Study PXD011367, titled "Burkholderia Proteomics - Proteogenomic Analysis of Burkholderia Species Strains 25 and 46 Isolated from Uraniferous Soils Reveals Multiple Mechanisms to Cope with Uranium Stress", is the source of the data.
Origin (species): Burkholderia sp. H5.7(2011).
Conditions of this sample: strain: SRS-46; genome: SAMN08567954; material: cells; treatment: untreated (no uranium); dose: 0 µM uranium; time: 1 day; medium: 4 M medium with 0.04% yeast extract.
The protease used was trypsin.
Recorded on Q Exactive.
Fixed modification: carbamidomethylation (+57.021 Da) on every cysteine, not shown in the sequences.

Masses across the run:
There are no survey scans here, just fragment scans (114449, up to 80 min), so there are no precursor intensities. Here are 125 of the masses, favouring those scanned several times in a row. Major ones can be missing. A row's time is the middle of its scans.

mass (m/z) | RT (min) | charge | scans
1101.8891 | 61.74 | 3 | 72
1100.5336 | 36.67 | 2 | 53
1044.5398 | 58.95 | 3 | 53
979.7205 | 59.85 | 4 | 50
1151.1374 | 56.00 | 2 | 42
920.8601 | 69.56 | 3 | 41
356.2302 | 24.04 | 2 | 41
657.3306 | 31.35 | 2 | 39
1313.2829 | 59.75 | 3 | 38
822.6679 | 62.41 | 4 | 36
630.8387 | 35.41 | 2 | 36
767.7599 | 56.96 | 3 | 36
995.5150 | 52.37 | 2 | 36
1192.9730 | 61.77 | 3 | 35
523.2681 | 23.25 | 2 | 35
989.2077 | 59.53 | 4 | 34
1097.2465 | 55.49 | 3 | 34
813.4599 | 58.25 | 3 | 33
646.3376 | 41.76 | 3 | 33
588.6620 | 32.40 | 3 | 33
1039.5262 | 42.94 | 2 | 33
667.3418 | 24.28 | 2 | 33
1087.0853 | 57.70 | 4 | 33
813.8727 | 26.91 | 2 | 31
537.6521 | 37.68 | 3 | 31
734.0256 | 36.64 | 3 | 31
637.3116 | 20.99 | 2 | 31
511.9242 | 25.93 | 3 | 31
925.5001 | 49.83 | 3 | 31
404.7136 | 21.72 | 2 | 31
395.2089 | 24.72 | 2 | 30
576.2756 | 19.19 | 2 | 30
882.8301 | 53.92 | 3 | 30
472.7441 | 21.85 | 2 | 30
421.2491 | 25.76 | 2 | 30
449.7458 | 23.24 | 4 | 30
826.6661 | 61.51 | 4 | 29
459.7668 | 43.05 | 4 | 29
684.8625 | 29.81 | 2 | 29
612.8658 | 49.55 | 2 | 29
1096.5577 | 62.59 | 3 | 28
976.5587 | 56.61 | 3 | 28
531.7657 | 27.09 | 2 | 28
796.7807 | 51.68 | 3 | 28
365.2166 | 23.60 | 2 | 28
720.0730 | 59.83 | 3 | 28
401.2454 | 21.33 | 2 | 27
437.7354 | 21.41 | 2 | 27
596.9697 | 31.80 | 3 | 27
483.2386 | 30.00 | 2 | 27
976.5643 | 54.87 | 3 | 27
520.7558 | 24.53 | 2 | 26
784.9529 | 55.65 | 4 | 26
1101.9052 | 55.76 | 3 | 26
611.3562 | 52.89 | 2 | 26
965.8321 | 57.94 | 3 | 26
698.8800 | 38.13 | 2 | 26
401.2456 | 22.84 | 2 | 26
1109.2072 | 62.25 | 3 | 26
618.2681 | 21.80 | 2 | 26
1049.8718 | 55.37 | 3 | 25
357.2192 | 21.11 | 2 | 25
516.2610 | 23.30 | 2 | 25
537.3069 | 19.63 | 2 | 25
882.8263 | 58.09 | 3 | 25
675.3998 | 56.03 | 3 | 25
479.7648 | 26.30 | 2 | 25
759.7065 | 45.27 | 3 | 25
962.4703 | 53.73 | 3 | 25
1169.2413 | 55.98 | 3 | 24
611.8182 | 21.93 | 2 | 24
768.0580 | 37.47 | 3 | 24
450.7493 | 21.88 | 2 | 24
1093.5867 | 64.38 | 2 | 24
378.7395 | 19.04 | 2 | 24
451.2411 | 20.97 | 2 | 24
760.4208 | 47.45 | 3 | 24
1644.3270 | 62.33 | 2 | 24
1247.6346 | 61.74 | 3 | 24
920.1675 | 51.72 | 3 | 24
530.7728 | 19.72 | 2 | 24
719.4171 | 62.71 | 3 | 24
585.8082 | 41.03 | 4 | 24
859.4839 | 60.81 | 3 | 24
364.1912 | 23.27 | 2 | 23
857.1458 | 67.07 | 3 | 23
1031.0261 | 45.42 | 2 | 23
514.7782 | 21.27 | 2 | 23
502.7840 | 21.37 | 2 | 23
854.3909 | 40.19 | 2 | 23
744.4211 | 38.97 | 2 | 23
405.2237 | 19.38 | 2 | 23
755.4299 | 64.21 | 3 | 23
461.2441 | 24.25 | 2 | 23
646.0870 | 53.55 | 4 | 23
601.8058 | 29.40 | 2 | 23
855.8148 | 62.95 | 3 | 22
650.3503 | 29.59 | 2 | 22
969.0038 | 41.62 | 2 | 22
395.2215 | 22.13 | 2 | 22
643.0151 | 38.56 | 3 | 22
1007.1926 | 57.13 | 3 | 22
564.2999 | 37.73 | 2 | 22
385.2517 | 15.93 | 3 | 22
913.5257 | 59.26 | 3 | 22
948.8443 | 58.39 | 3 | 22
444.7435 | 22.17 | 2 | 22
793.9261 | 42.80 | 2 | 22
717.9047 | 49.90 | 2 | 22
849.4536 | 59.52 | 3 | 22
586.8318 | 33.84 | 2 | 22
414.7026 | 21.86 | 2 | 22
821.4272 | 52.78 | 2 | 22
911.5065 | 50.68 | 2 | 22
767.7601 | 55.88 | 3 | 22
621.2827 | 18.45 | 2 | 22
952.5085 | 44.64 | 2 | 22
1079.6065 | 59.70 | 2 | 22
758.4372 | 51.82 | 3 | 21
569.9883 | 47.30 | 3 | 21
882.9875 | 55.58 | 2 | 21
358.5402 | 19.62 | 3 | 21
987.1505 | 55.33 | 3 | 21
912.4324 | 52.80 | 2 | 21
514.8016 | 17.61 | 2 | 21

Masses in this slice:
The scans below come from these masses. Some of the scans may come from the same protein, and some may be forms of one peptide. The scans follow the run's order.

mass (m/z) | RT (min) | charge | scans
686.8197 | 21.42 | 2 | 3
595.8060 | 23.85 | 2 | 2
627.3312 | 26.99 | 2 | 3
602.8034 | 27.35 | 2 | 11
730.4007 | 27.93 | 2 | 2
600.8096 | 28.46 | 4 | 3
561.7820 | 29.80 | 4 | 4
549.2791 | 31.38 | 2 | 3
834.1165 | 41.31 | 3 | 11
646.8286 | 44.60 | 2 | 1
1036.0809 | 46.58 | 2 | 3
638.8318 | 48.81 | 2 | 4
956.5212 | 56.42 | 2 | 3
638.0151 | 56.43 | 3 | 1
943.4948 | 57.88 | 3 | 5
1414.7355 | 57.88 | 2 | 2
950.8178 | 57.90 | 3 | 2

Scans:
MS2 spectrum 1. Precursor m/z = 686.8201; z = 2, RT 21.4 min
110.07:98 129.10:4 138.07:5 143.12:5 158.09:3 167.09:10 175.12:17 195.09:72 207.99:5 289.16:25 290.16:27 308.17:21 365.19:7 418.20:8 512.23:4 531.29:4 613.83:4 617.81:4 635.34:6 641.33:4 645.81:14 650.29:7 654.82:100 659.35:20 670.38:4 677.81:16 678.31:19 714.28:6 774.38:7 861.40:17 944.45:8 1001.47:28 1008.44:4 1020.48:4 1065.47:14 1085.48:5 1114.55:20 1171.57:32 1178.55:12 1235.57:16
Shortlist:
1. HGLGM[Oxidation]SDQIENR (confidence 0.99)
From: Argininosuccinate synthase (argG, A0AAQ0JMH3, Burkholderia cepacia)
Peak identities: 110.07 -> immonium H, 158.09 -> y1-NH3, 167.09 -> a2, 175.12 -> y1, 195.09 -> b2, 289.16 -> y2, 290.16 -> b3-H2O, 308.17 -> b3, 365.19 -> b4, 418.20 -> y3, 512.23 -> b5, 531.29 -> y4, 650.29 -> b7-CH4SO, 654.82 -> precursor-CH4SO++, 659.35 -> y5, 677.81 -> precursor-H2O++, 678.31 -> precursor-H2O++ M+1, 774.38 -> y6, 861.40 -> y7, 944.45 -> y8-CH4SO, 1001.47 -> y9-CH4SO, 1008.44 -> y8, 1020.48 -> b10-CH4SO, 1065.47 -> y9, 1114.55 -> y10-CH4SO, 1171.57 -> y11-CH4SO, 1178.55 -> y10, 1235.57 -> y11

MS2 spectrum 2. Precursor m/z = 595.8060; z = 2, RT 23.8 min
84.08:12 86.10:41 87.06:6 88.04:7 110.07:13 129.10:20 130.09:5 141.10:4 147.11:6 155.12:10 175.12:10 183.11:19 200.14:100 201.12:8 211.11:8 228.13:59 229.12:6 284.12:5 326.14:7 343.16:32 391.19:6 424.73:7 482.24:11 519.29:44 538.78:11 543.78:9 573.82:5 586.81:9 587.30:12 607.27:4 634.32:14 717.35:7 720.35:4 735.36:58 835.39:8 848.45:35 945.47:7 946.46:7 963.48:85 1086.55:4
Shortlist:
1. NLDITDTRDK (confidence 0.99)
From: Argininosuccinate synthase (argG, A0AAQ0JMH3, Burkholderia cepacia)
Peak identities: 84.08 -> immonium K-NH3, 86.10 -> immonium L/I, 87.06 -> a1, 88.04 -> immonium D, 129.10 -> y1-H2O, 130.09 -> y1-NH3, 147.11 -> y1, 200.14 -> a2, 211.11 -> b2-NH3, 228.13 -> b2, 326.14 -> b3-NH3, 343.16 -> b3, 424.73 -> y7++, 482.24 -> y8++, 519.29 -> y4, 538.78 -> y9++, 634.32 -> y5, 717.35 -> y6-H2O, 735.36 -> y6, 848.45 -> y7, 945.47 -> y8-H2O, 946.46 -> y8-NH3, 963.48 -> y8

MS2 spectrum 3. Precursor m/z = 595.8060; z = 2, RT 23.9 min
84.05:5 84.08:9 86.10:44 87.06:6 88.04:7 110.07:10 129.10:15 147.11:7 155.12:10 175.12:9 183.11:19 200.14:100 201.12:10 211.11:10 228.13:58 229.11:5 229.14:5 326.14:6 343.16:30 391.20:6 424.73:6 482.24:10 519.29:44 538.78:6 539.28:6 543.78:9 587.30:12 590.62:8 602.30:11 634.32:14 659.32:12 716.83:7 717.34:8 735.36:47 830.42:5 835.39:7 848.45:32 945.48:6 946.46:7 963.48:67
Same precursor as scan 2 and at about the same time. The peaks in common include scan 2's y4, y5, y6, y7, y7++, y8, y8++ and y9++.
Shortlist:
1. NLDITDTRDK (confidence 0.99)
From: Argininosuccinate synthase (argG, A0AAQ0JMH3, Burkholderia cepacia)
Peak identities: 84.08 -> immonium K-NH3, 86.10 -> immonium L/I, 87.06 -> a1, 88.04 -> immonium D, 129.10 -> y1-H2O, 147.11 -> y1, 200.14 -> a2, 211.11 -> b2-NH3, 228.13 -> b2, 326.14 -> b3-NH3, 343.16 -> b3, 424.73 -> y7++, 482.24 -> y8++, 519.29 -> y4, 538.78 -> y9++, 539.28 -> b5-H2O, 634.32 -> y5, 735.36 -> y6, 848.45 -> y7, 963.48 -> y8

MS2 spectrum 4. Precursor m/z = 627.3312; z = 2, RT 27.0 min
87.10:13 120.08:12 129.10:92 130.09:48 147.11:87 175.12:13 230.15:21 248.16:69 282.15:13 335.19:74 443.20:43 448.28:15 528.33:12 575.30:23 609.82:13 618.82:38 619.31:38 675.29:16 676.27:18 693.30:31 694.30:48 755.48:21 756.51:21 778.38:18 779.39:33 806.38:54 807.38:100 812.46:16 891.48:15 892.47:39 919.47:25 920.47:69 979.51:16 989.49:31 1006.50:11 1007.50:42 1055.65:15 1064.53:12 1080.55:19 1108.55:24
Shortlist:
1. RGNDYSILSTK (confidence 0.99)
From: Argininosuccinate synthase (argG, A0AAQ0JMH3, Burkholderia cepacia)
Peak identities: 129.10 -> y1-H2O, 130.09 -> y1-NH3, 147.11 -> y1, 230.15 -> y2-H2O, 248.16 -> y2, 335.19 -> y3, 443.20 -> b4, 448.28 -> y4, 618.82 -> precursor-NH3++, 675.29 -> b6-H2O, 676.27 -> b6-NH3, 693.30 -> b6, 778.38 -> a7, 806.38 -> b7, 891.48 -> a8, 919.47 -> b8, 1006.50 -> b9

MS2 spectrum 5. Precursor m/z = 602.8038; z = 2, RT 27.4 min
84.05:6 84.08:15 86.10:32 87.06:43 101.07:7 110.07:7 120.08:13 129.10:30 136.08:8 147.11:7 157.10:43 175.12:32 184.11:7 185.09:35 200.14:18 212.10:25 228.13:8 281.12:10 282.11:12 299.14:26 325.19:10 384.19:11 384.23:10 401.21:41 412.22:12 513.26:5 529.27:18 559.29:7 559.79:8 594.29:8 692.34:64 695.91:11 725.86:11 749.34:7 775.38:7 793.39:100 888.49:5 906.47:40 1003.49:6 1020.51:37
Shortlist:
1. SPNLTYQPER (confidence 0.99)
From: Argininosuccinate synthase (argG, A0AAQ0JMH3, Burkholderia cepacia)
Peak identities: 84.05 -> immonium E-H2O, 86.10 -> immonium L/I, 87.06 -> immonium N, 101.07 -> immonium Q, 136.08 -> immonium Y, 157.10 -> a2, 175.12 -> y1, 184.11 -> internal PN-CO, 185.09 -> b2, 200.14 -> internal NL-CO, 212.10 -> internal PN, 228.13 -> internal NL, 281.12 -> b3-H2O, 282.11 -> b3-NH3, 299.14 -> b3, 325.19 -> internal PNL, 384.19 -> y3-NH3, 384.23 -> a4, 401.21 -> y3, 412.22 -> b4, 513.26 -> b5, 529.27 -> y4, 559.29 -> y9++, 559.79 -> y9++ M+1, 594.29 -> precursor-NH3++, 692.34 -> y5, 775.38 -> y6-H2O, 793.39 -> y6, 906.47 -> y7, 1003.49 -> y8-NH3, 1020.51 -> y8

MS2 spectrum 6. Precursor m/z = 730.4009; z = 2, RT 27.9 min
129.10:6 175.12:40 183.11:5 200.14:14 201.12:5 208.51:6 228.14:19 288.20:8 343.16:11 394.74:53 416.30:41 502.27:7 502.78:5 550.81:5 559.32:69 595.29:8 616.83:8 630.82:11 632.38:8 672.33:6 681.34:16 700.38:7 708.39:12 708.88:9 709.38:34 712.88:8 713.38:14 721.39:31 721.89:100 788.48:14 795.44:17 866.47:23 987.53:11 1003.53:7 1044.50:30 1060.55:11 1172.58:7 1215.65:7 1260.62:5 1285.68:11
Compared with scan 2, the neutral mass is about 269.19 Da heavier. Shared peaks include that scan's b2 and b3. Shifted by that mass, divided by the ion's charge: scan 2's y1 to 416.30 (y3 here), y4 to 788.48 (y6 here), y7++ to 559.32 (y9++ here), y8++ to 616.83 (y10++ here).
Shortlist:
1. NLDITDTRDKLR (confidence 0.99)
From: Argininosuccinate synthase (argG, A0AAQ0JMH3, Burkholderia cepacia)
Peak identities: 175.12 -> y1, 200.14 -> a2, 228.14 -> b2, 288.20 -> y2, 343.16 -> b3, 394.74 -> y6++, 416.30 -> y3, 502.78 -> y8++, 550.81 -> y9-NH3++, 559.32 -> y9++, 616.83 -> y10++, 672.33 -> b6, 721.39 -> precursor-H2O++, 721.89 -> precursor-NH3++, 788.48 -> y6, 987.53 -> y8-NH3, 1044.50 -> b9, 1172.58 -> b10, 1215.65 -> y10-NH3, 1285.68 -> b11

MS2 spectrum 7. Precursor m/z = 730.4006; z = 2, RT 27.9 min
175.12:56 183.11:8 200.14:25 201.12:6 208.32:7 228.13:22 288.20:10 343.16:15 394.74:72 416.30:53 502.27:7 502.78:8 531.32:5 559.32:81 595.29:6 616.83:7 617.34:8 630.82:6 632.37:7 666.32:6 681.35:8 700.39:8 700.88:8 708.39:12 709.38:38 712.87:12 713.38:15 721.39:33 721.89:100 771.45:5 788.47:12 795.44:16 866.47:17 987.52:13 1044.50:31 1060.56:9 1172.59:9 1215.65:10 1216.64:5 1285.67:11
The same precursor as scan 6 and at about the same time. Shared peaks include that scan's y1, y2, y3, y6, y6++, y8++, y9++ and y10++.
Shortlist:
1. NLDITDTRDKLR (confidence 0.99)
From: Argininosuccinate synthase (argG, A0AAQ0JMH3, Burkholderia cepacia)
Peak identities: 175.12 -> y1, 200.14 -> a2, 228.13 -> b2, 288.20 -> y2, 343.16 -> b3, 394.74 -> y6++, 416.30 -> y3, 502.78 -> y8++, 531.32 -> y4, 559.32 -> y9++, 616.83 -> y10++, 617.34 -> y10++ M+1, 721.39 -> precursor-H2O++, 721.89 -> precursor-NH3++, 771.45 -> y6-NH3, 788.47 -> y6, 987.52 -> y8-NH3, 1044.50 -> b9, 1172.59 -> b10, 1215.65 -> y10-NH3, 1285.67 -> b11

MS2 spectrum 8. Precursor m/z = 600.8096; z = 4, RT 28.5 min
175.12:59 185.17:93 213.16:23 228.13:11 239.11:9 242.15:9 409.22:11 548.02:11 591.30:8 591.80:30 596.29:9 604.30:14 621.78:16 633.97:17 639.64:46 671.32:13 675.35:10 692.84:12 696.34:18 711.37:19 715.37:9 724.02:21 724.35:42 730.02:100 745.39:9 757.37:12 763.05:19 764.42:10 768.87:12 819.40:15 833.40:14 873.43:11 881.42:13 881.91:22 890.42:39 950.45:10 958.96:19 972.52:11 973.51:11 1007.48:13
Shortlist:
1. LVTGIHNEDTIEQYRENGRR (confidence 0.99)
From: Argininosuccinate synthase (argG, A0AAQ0JMH3, Burkholderia cepacia)
Peak identities: 175.12 -> y1, 185.17 -> a2, 213.16 -> b2, 409.22 -> internal TGIH, 604.30 -> y9++, 639.64 -> y15+++, 696.34 -> y17+++, 711.37 -> y11++, 730.02 -> y18+++, 763.05 -> y19+++, 768.87 -> y12++, 833.40 -> y13++, 881.42 -> y14-H2O++, 881.91 -> y14-NH3++, 890.42 -> y14++, 950.45 -> y15-NH3++, 958.96 -> y15++

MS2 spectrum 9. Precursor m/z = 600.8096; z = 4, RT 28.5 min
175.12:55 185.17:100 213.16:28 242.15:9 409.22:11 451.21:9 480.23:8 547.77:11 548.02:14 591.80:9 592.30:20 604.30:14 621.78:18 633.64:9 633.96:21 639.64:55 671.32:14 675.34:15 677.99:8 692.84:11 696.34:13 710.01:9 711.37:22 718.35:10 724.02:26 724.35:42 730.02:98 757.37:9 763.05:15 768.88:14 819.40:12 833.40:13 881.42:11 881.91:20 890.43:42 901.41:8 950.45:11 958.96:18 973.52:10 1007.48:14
The same precursor as scan 8 and at about the same time. The peaks in common include that scan's y12++, y13++, y14++, y15++, y15+++, y17+++, y18+++ and y19+++.
Shortlist:
1. LVTGIHNEDTIEQYRENGRR (confidence 0.99)
From: Argininosuccinate synthase (argG, A0AAQ0JMH3, Burkholderia cepacia)
Peak identities: 175.12 -> y1, 185.17 -> a2, 213.16 -> b2, 409.22 -> internal TGIH, 547.77 -> y18++++, 548.02 -> y18++++ M+1, 604.30 -> y9++, 639.64 -> y15+++, 696.34 -> y17+++, 711.37 -> y11++, 730.02 -> y18+++, 763.05 -> y19+++, 768.88 -> y12++, 833.40 -> y13++, 881.42 -> y14-H2O++, 881.91 -> y14-NH3++, 890.43 -> y14++, 950.45 -> y15-NH3++, 958.96 -> y15++

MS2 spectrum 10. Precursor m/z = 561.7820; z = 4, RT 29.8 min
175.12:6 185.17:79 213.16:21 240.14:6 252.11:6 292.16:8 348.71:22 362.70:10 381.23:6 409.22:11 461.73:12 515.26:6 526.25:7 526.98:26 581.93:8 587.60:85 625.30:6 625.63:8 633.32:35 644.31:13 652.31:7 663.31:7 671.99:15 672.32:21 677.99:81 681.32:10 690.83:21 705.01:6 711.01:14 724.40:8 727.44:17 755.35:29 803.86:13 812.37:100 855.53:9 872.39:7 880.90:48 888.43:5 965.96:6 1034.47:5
Relative to scan 8, the neutral mass is about 156.11 Da lighter. Recurring here: scan 8's b2 and y1. Shifted by that mass, divided by the ion's charge: scan 8's y9++ to 526.25 (y8++ here), y11++ to 633.32 (y10++ here), y12++ to 690.83 (y11++ here), y13++ to 755.35 (y12++ here), y14++ to 812.37 (y13++ here).
Shortlist:
1. LVTGIHNEDTIEQYRENGR (confidence 0.99)
From: Argininosuccinate synthase (argG, A0AAQ0JMH3, Burkholderia cepacia)
Peak identities: 175.12 -> y1, 185.17 -> a2, 213.16 -> b2, 252.11 -> internal HN, 409.22 -> internal TGIH, 461.73 -> y7++, 526.25 -> y8++, 587.60 -> y14+++, 625.30 -> y15+++, 625.63 -> y15+++ M+1, 633.32 -> y10++, 644.31 -> y16+++, 677.99 -> y17+++, 690.83 -> y11++, 711.01 -> y18+++, 755.35 -> y12++, 803.86 -> y13-NH3++, 812.37 -> y13++, 872.39 -> y14-NH3++, 880.90 -> y14++, 965.96 -> y16++, 1034.47 -> y8-NH3

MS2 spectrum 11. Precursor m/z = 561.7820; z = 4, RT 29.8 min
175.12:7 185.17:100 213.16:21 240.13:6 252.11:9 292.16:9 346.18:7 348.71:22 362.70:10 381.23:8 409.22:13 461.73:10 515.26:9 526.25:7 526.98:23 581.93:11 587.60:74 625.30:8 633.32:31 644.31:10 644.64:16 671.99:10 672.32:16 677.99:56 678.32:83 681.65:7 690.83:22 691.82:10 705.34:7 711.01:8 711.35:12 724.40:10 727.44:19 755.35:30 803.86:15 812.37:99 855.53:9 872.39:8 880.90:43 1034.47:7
Same precursor as scan 10 and at about the same time. Recurring here: that scan's y12++, y13++, y14++, y14+++, y15+++, y16+++, y17+++ and y18+++.
Shortlist:
1. LVTGIHNEDTIEQYRENGR (confidence 0.99)
From: Argininosuccinate synthase (argG, A0AAQ0JMH3, Burkholderia cepacia)
Peak identities: 175.12 -> y1, 185.17 -> a2, 213.16 -> b2, 252.11 -> internal HN, 346.18 -> y3, 409.22 -> internal TGIH, 461.73 -> y7++, 526.25 -> y8++, 587.60 -> y14+++, 625.30 -> y15+++, 633.32 -> y10++, 644.31 -> y16+++, 644.64 -> y16+++ M+1, 677.99 -> y17+++, 678.32 -> y17+++ M+1, 690.83 -> y11++, 711.01 -> y18+++, 711.35 -> y18+++ M+1, 755.35 -> y12++, 803.86 -> y13-NH3++, 812.37 -> y13++, 872.39 -> y14-NH3++, 880.90 -> y14++, 1034.47 -> y8-NH3

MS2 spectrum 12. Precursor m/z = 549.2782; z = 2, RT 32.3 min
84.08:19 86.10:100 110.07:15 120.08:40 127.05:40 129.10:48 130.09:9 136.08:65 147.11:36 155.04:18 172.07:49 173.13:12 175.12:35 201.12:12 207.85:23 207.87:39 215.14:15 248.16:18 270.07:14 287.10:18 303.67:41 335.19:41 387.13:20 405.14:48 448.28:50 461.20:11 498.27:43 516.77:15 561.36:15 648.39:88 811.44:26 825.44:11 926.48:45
Relative to scan 4, this peptide measures about 156.11 Da lighter. Shared peaks include scan 4's y1, y2, y3 and y4. Moved by the same mass: scan 4's b4 to 287.10 (b3 here).
Shortlist:
1. GNDYSILSTK (confidence 0.99)
From: Argininosuccinate synthase (argG, A0AAQ0JMH3, Burkholderia cepacia)
Peak identities: 84.08 -> immonium K-NH3, 86.10 -> immonium L/I, 129.10 -> y1-H2O, 130.09 -> y1-NH3, 136.08 -> immonium Y, 147.11 -> y1, 155.04 -> b2-NH3, 172.07 -> b2, 173.13 -> internal SI-CO, 201.12 -> internal SI, 248.16 -> y2, 270.07 -> b3-NH3, 287.10 -> b3, 335.19 -> y3, 448.28 -> y4, 561.36 -> y5, 648.39 -> y6, 926.48 -> y8

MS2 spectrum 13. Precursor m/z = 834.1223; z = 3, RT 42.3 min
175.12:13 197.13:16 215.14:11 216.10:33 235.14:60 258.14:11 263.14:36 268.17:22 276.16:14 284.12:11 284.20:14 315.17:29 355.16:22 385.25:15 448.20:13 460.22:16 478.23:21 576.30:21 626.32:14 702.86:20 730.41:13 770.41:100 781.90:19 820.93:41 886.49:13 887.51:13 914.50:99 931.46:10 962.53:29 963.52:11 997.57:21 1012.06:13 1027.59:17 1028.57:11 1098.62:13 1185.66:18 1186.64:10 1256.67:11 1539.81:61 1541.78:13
Shortlist:
1. VYSQVGLLTPGEASALPQIKGDEK (confidence 0.99)
From: Argininosuccinate synthase (argG, A0AAQ0JMH3, Burkholderia cepacia)
Peak identities: 197.13 -> internal LT-H2O, 215.14 -> internal LT, 216.10 -> internal SQ, 235.14 -> a2, 258.14 -> y2-H2O, 263.14 -> b2, 276.16 -> y2, 284.12 -> internal PGE, 284.20 -> internal GLL, 315.17 -> internal SQV, 355.16 -> internal PGEA, 385.25 -> internal GLLT, 448.20 -> y4, 460.22 -> b4-H2O, 478.23 -> b4, 576.30 -> y5, 770.41 -> y15++, 820.93 -> y16++, 914.50 -> y8, 962.53 -> y19++, 1012.06 -> y20++, 1027.59 -> y9, 1098.62 -> y10, 1185.66 -> y11, 1256.67 -> y12, 1539.81 -> y15

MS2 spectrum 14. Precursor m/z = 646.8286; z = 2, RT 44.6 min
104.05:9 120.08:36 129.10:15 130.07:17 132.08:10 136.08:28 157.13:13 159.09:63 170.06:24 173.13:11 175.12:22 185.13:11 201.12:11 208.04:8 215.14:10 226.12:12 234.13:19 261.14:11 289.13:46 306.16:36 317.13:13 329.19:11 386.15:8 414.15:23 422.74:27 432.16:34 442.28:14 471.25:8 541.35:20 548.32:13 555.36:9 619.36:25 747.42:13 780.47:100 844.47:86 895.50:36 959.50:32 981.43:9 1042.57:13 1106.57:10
Shortlist:
1. WFDPQAIM[Oxidation]LR (confidence 0.99)
From: Argininosuccinate synthase (argG, A0AAQ0JMH3, Burkholderia cepacia)
Peak identities: 104.05 -> immonium M, 120.08 -> immonium F, 157.13 -> internal AI-CO, 159.09 -> immonium W, 175.12 -> y1, 185.13 -> internal AI, 226.12 -> internal PQ, 306.16 -> a2, 422.74 -> y7++, 471.25 -> y8-H2O++, 548.32 -> y4, 555.36 -> y5-CH4SO, 619.36 -> y5, 747.42 -> y6, 780.47 -> y7-CH4SO, 844.47 -> y7, 895.50 -> y8-CH4SO, 959.50 -> y8, 1042.57 -> y9-CH4SO, 1106.57 -> y9

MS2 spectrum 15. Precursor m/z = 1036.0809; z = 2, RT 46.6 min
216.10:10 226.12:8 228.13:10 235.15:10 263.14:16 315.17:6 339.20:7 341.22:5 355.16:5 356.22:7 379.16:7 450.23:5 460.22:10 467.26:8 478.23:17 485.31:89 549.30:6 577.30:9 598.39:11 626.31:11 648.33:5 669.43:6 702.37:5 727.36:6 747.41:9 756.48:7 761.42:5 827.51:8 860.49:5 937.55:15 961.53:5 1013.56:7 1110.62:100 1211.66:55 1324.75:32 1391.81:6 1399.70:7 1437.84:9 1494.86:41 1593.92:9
Relative to scan 13, the neutral mass is about 429.20 Da lighter. Shared peaks include scan 13's b2 and b4. Moved by the same mass: that scan's y8 to 485.31 (y4 here), y9 to 598.39 (y5 here), y10 to 669.43 (y6 here), y11 to 756.48 (y7 here), y15 to 1110.62 (y11 here).
Shortlist:
1. VYSQVGLLTPGEASALPQIK (confidence 0.99)
From: Argininosuccinate synthase (argG, A0AAQ0JMH3, Burkholderia cepacia)
Peak identities: 216.10 -> internal SQ, 226.12 -> internal PQ, 228.13 -> internal QV, 235.15 -> a2, 263.14 -> b2, 315.17 -> internal SQV, 339.20 -> internal LPQ, 355.16 -> internal PGEA, 379.16 -> internal YSQ, 450.23 -> a4, 460.22 -> b4-H2O, 478.23 -> b4, 485.31 -> y4, 549.30 -> a5, 577.30 -> b5, 598.39 -> y5, 669.43 -> y6, 747.41 -> b7, 756.48 -> y7, 827.51 -> y8, 860.49 -> b8, 961.53 -> b9, 1013.56 -> y10, 1110.62 -> y11, 1211.66 -> y12, 1324.75 -> y13, 1437.84 -> y14, 1494.86 -> y15, 1593.92 -> y16

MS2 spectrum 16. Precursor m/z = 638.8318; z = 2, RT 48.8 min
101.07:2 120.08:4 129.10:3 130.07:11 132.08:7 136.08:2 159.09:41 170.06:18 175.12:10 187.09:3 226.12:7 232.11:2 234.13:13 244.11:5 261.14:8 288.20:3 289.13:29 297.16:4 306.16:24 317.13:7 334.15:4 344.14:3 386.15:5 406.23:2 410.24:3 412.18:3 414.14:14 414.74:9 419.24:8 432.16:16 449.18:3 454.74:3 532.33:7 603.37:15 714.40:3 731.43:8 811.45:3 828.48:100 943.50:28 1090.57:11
Against scan 14, this peptide measures about 15.99 Da lighter. The peaks in common include scan 14's y1. Moved by the same mass, divided by the ion's charge: that scan's y4 to 532.33, y5 to 603.37, y6 to 731.43, y7 to 828.48, y7++ to 414.74.
Shortlist:
1. WFDPQAIMLR (confidence 0.99)
From: Argininosuccinate synthase (argG, A0AAQ0JMH3, Burkholderia cepacia)
Peak identities: 101.07 -> immonium Q, 120.08 -> immonium F, 159.09 -> immonium W, 175.12 -> y1, 226.12 -> internal PQ, 288.20 -> y2, 297.16 -> internal PQA, 306.16 -> a2, 334.15 -> b2, 406.23 -> y7-NH3++, 410.24 -> internal PQAI, 412.18 -> internal DPQA, 414.74 -> y7++, 419.24 -> y3, 449.18 -> b3, 532.33 -> y4, 603.37 -> y5, 714.40 -> y6-NH3, 731.43 -> y6, 811.45 -> y7-NH3, 828.48 -> y7, 943.50 -> y8, 1090.57 -> y9

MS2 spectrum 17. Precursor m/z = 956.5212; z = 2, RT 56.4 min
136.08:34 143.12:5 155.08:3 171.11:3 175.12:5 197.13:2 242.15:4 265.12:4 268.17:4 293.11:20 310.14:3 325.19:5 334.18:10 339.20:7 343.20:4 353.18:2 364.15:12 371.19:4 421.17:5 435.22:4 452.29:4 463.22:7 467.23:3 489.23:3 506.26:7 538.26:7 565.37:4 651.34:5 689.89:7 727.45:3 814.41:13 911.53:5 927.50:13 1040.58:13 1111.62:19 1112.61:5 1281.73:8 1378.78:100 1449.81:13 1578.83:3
Shortlist:
1. GIYEAPGLALLYIAYER (confidence 0.99)
From: Argininosuccinate synthase (argG, A0AAQ0JMH3, Burkholderia cepacia)
Peak identities: 136.08 -> immonium Y, 143.12 -> a2, 155.08 -> internal PG, 171.11 -> b2, 175.12 -> y1, 242.15 -> internal GLA, 265.12 -> internal YE-CO, 268.17 -> internal PGL, 293.11 -> internal YE, 334.18 -> b3, 339.20 -> internal APGL, 364.15 -> internal YEA, 435.22 -> a4, 452.29 -> internal PGLAL, 463.22 -> b4, 467.23 -> y3, 538.26 -> y4, 565.37 -> internal PGLALL, 651.34 -> y5, 689.89 -> y12++, 814.41 -> y6, 927.50 -> y7, 1040.58 -> y8, 1111.62 -> y9, 1281.73 -> y11, 1378.78 -> y12, 1449.81 -> y13, 1578.83 -> y14

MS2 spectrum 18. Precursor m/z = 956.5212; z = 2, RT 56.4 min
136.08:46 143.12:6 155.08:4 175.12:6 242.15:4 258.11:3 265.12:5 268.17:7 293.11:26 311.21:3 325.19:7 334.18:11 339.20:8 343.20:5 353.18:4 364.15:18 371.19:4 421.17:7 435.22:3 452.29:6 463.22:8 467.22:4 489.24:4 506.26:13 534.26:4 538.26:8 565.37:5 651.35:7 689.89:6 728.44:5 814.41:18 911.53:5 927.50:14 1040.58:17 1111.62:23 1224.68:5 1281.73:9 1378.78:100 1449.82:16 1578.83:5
Same precursor as scan 17 and at about the same time. Recurring here: that scan's y7, y8, y9, y11, y12, y12++, y13 and y14.
Shortlist:
1. GIYEAPGLALLYIAYER (confidence 0.99)
From: Argininosuccinate synthase (argG, A0AAQ0JMH3, Burkholderia cepacia)
Peak identities: 136.08 -> immonium Y, 143.12 -> a2, 155.08 -> internal PG, 175.12 -> y1, 242.15 -> internal GLA, 265.12 -> internal YE-CO, 268.17 -> internal PGL, 293.11 -> internal YE, 334.18 -> b3, 339.20 -> internal APGL, 364.15 -> internal YEA, 435.22 -> a4, 452.29 -> internal PGLAL, 463.22 -> b4, 467.22 -> y3, 506.26 -> a5, 534.26 -> b5, 538.26 -> y4, 651.35 -> y5, 689.89 -> y12++, 814.41 -> y6, 927.50 -> y7, 1040.58 -> y8, 1111.62 -> y9, 1281.73 -> y11, 1378.78 -> y12, 1449.82 -> y13, 1578.83 -> y14

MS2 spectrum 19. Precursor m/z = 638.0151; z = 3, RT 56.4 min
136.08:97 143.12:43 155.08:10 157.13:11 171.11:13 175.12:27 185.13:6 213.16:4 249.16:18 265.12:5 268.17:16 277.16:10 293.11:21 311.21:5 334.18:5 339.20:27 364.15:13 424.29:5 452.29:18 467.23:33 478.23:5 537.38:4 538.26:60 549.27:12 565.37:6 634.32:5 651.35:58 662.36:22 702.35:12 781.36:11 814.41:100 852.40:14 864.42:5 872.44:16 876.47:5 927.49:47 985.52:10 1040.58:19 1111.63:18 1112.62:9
Same neutral mass as scan 17, at another charge and at about the same time. Shared peaks include scan 17's y1, y3, y4, y5, y6, y7, y8 and y9.
Shortlist:
1. GIYEAPGLALLYIAYER (confidence 0.99)
From: Argininosuccinate synthase (argG, A0AAQ0JMH3, Burkholderia cepacia)
Peak identities: 136.08 -> immonium Y, 143.12 -> a2, 155.08 -> internal PG, 157.13 -> internal LA-CO, 171.11 -> b2, 175.12 -> y1, 185.13 -> internal LA, 249.16 -> internal IY-CO, 265.12 -> internal YE-CO, 268.17 -> internal PGL, 277.16 -> internal IY, 293.11 -> internal YE, 334.18 -> b3, 339.20 -> internal APGL, 364.15 -> internal YEA, 452.29 -> internal PGLAL, 467.23 -> y3, 538.26 -> y4, 634.32 -> y5-NH3, 651.35 -> y5, 814.41 -> y6, 872.44 -> b9, 927.49 -> y7, 1040.58 -> y8, 1111.63 -> y9

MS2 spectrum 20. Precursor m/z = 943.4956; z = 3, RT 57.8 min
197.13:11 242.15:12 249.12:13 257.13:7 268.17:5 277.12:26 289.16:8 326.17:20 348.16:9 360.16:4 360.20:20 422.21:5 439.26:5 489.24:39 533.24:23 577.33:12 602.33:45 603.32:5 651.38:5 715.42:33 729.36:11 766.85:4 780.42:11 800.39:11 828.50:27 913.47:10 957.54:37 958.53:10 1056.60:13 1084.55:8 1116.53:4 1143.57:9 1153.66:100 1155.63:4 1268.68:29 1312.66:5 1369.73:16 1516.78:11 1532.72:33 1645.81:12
Shortlist:
1. FEAGQPVALNGVEFTDPVELLLEANR (confidence 0.99)
From: Argininosuccinate synthase (argG, A0AAQ0JMH3, Burkholderia cepacia)
Peak identities: 197.13 -> internal PV, 249.12 -> a2, 257.13 -> internal AGQ, 268.17 -> internal PVA, 277.12 -> b2, 289.16 -> y2, 326.17 -> internal PVE, 348.16 -> b3, 360.20 -> y3, 439.26 -> internal PVEL, 489.24 -> y4, 533.24 -> b5, 577.33 -> y10++, 602.33 -> y5, 715.42 -> y6, 729.36 -> b7, 800.39 -> b8, 828.50 -> y7, 913.47 -> b9, 957.54 -> y8, 1056.60 -> y9, 1084.55 -> b11, 1153.66 -> y10, 1268.68 -> y11, 1312.66 -> b13, 1369.73 -> y12, 1516.78 -> y13

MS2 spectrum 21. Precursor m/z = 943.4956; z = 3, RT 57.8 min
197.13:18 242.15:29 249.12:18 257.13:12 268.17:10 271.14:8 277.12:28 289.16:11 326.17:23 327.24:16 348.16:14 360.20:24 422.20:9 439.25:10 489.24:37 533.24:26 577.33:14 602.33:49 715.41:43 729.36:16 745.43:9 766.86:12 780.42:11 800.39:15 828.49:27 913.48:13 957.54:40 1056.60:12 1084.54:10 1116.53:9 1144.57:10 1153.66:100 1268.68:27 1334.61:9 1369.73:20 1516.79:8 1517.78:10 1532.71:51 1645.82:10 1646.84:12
The same precursor as scan 20 and at about the same time. Shared peaks include scan 20's y7, y8, y9, y10, y10++, y11, y12 and y13.
Shortlist:
1. FEAGQPVALNGVEFTDPVELLLEANR (confidence 0.99)
From: Argininosuccinate synthase (argG, A0AAQ0JMH3, Burkholderia cepacia)
Peak identities: 197.13 -> internal PV, 249.12 -> a2, 257.13 -> internal AGQ, 268.17 -> internal PVA, 271.14 -> internal NGV, 277.12 -> b2, 289.16 -> y2, 326.17 -> internal PVE, 348.16 -> b3, 360.20 -> y3, 439.25 -> internal PVEL, 489.24 -> y4, 533.24 -> b5, 577.33 -> y10++, 602.33 -> y5, 715.41 -> y6, 729.36 -> b7, 800.39 -> b8, 828.49 -> y7, 913.48 -> b9, 957.54 -> y8, 1056.60 -> y9, 1084.54 -> b11, 1153.66 -> y10, 1268.68 -> y11, 1369.73 -> y12, 1516.79 -> y13, 1517.78 -> y13 M+1, 1645.82 -> y14
Likely also present: ALGIPTSMFTCIFAMAR (2+, m/z 943.98): 242.15 -> b3, 1116.53 -> y9, 1334.61 -> y11, 1532.71 -> y13

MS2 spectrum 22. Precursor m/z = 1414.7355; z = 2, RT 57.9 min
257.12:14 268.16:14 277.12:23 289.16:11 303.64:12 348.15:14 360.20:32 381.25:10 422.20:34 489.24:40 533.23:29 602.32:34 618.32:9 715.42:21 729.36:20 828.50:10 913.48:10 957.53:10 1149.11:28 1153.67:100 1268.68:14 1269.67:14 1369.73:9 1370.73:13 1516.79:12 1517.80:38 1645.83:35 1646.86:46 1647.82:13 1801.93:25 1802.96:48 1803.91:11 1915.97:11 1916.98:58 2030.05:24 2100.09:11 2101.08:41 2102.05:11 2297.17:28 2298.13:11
The same neutral mass as scan 20, at another charge and at about the same time. Shared peaks include scan 20's y5, y6, y7, y8, y10, y11, y12 and y13.
Shortlist:
1. FEAGQPVALNGVEFTDPVELLLEANR (confidence 0.99)
From: Argininosuccinate synthase (argG, A0AAQ0JMH3, Burkholderia cepacia)
Peak identities: 257.12 -> internal AGQ, 268.16 -> internal PVA, 277.12 -> b2, 289.16 -> y2, 348.15 -> b3, 360.20 -> y3, 381.25 -> internal PVAL, 489.24 -> y4, 533.23 -> b5, 602.32 -> y5, 715.42 -> y6, 729.36 -> b7, 828.50 -> y7, 913.48 -> b9, 957.53 -> y8, 1153.67 -> y10, 1268.68 -> y11, 1369.73 -> y12, 1370.73 -> y12 M+1, 1516.79 -> y13, 1645.83 -> y14, 1801.93 -> y16, 1915.97 -> y17, 2100.09 -> y19

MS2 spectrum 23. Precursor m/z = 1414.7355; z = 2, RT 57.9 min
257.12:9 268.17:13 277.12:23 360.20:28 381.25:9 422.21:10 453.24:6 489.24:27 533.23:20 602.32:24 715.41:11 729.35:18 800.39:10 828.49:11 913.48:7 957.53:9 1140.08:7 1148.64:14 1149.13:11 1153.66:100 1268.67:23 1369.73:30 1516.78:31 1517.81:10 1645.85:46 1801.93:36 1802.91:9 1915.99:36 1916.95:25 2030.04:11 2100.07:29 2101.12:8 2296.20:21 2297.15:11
Same precursor as scan 22 and at about the same time. The peaks in common include scan 22's y10, y11, y12, y13, y14, y16, y17 and y19.
Shortlist:
1. FEAGQPVALNGVEFTDPVELLLEANR (confidence 0.99)
From: Argininosuccinate synthase (argG, A0AAQ0JMH3, Burkholderia cepacia)
Peak identities: 257.12 -> internal AGQ, 268.17 -> internal PVA, 277.12 -> b2, 360.20 -> y3, 381.25 -> internal PVAL, 489.24 -> y4, 533.23 -> b5, 602.32 -> y5, 715.41 -> y6, 729.35 -> b7, 800.39 -> b8, 828.49 -> y7, 913.48 -> b9, 957.53 -> y8, 1140.08 -> y21-NH3++, 1153.66 -> y10, 1268.67 -> y11, 1369.73 -> y12, 1516.78 -> y13, 1645.85 -> y14, 1801.93 -> y16, 1915.99 -> y17, 2100.07 -> y19, 2296.20 -> y21

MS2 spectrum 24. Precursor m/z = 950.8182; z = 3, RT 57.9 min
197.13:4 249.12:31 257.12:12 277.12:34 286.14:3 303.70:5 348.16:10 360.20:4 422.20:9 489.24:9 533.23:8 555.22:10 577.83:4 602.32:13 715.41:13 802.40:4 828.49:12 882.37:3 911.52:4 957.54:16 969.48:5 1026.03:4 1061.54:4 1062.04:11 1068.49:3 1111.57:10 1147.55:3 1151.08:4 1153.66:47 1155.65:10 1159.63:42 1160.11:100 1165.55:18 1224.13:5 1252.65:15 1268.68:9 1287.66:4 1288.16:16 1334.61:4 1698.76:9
Relative to scan 20, this peptide measures about 21.97 Da heavier. The peaks in common include that scan's y3, y4, y5, y6, y7, y8, y10 and y11.
Shortlist:
1. FEAGQPVALNGVEFTDPVELLLEANR plus a sodium ion in place of a proton (+21.982 Da), site not determined (confidence 0.90)
From: Argininosuccinate synthase (argG, A0AAQ0JMH3, Burkholderia cepacia)
Peak identities: 197.13 -> internal PV, 249.12 -> a2, 257.12 -> internal AGQ, 277.12 -> b2, 348.16 -> b3, 360.20 -> y3, 489.24 -> y4, 533.23 -> b5, 602.32 -> y5, 715.41 -> y6, 828.49 -> y7, 957.54 -> y8, 969.48 -> y17++, 1026.03 -> y18++, 1061.54 -> y19++, 1151.08 -> y21-NH3++, 1153.66 -> y10, 1268.68 -> y11, 1287.66 -> y24++

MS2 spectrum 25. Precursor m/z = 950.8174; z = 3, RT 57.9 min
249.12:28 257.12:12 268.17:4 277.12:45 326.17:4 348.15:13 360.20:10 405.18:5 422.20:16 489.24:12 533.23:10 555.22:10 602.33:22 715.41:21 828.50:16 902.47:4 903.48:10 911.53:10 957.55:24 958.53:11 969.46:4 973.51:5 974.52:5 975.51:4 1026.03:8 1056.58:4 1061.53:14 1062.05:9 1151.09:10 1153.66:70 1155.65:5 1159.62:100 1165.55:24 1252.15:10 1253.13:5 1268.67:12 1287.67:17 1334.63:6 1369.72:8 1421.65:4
The same precursor as scan 24 and at about the same time. Recurring here: scan 24's y6, y7, y8, y10, y11, y18++, y19++ and y24++.
Shortlist:
1. FEAGQPVALNGVEFTDPVELLLEANR plus a sodium ion in place of a proton (+21.982 Da), site not determined (confidence 0.90)
From: Argininosuccinate synthase (argG, A0AAQ0JMH3, Burkholderia cepacia)
Peak identities: 249.12 -> a2, 257.12 -> internal AGQ, 268.17 -> internal PVA, 277.12 -> b2, 326.17 -> internal PVE, 348.15 -> b3, 360.20 -> y3, 405.18 -> b4, 489.24 -> y4, 533.23 -> b5, 602.33 -> y5, 715.41 -> y6, 828.50 -> y7, 957.55 -> y8, 1026.03 -> y18++, 1061.53 -> y19++, 1151.09 -> y21-NH3++, 1153.66 -> y10, 1159.62 -> y21++, 1252.15 -> y23++, 1268.67 -> y11, 1287.67 -> y24++, 1334.63 -> b13, 1369.72 -> y12

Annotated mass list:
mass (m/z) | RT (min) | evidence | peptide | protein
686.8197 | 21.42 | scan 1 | HGLGM[Oxidation]SDQIENR | argG
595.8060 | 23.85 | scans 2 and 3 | NLDITDTRDK | argG
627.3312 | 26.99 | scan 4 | RGNDYSILSTK | argG
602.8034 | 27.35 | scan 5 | SPNLTYQPER | argG
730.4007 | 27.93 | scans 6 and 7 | NLDITDTRDKLR | argG
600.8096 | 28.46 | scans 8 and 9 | LVTGIHNEDTIEQYRENGRR | argG
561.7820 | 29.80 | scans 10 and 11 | LVTGIHNEDTIEQYRENGR | argG
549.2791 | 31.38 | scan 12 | GNDYSILSTK | argG
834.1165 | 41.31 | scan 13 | VYSQVGLLTPGEASALPQIKGDEK | argG
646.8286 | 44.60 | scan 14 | WFDPQAIM[Oxidation]LR | argG
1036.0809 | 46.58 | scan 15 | VYSQVGLLTPGEASALPQIK | argG
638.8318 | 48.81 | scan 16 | WFDPQAIMLR | argG
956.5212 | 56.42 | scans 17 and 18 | GIYEAPGLALLYIAYER | argG
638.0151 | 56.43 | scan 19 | GIYEAPGLALLYIAYER | argG
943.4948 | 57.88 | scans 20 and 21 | FEAGQPVALNGVEFTDPVELLLEANR | argG
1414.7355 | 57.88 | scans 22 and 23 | FEAGQPVALNGVEFTDPVELLLEANR | argG
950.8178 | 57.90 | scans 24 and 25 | FEAGQPVALNGVEFTDPVELLLEANR and a sodium ion in place of a proton (+21.982 Da), position not fixed by the fragments | argG

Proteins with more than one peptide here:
- Scans 1, 2, 3, 4, 5, 6, 7, 8, 9, 10, 11, 12, 13, 14, 15, 16, 17, 18, 19, 20, 21, 22, 23, 24 and 25: 13 peptides of Argininosuccinate synthase (argG, A0AAQ0JMH3, Burkholderia cepacia). These scans cover residues 241-266, 271-282, 290-326, 336-345, 366-386 and 409-444 of its 444 residues.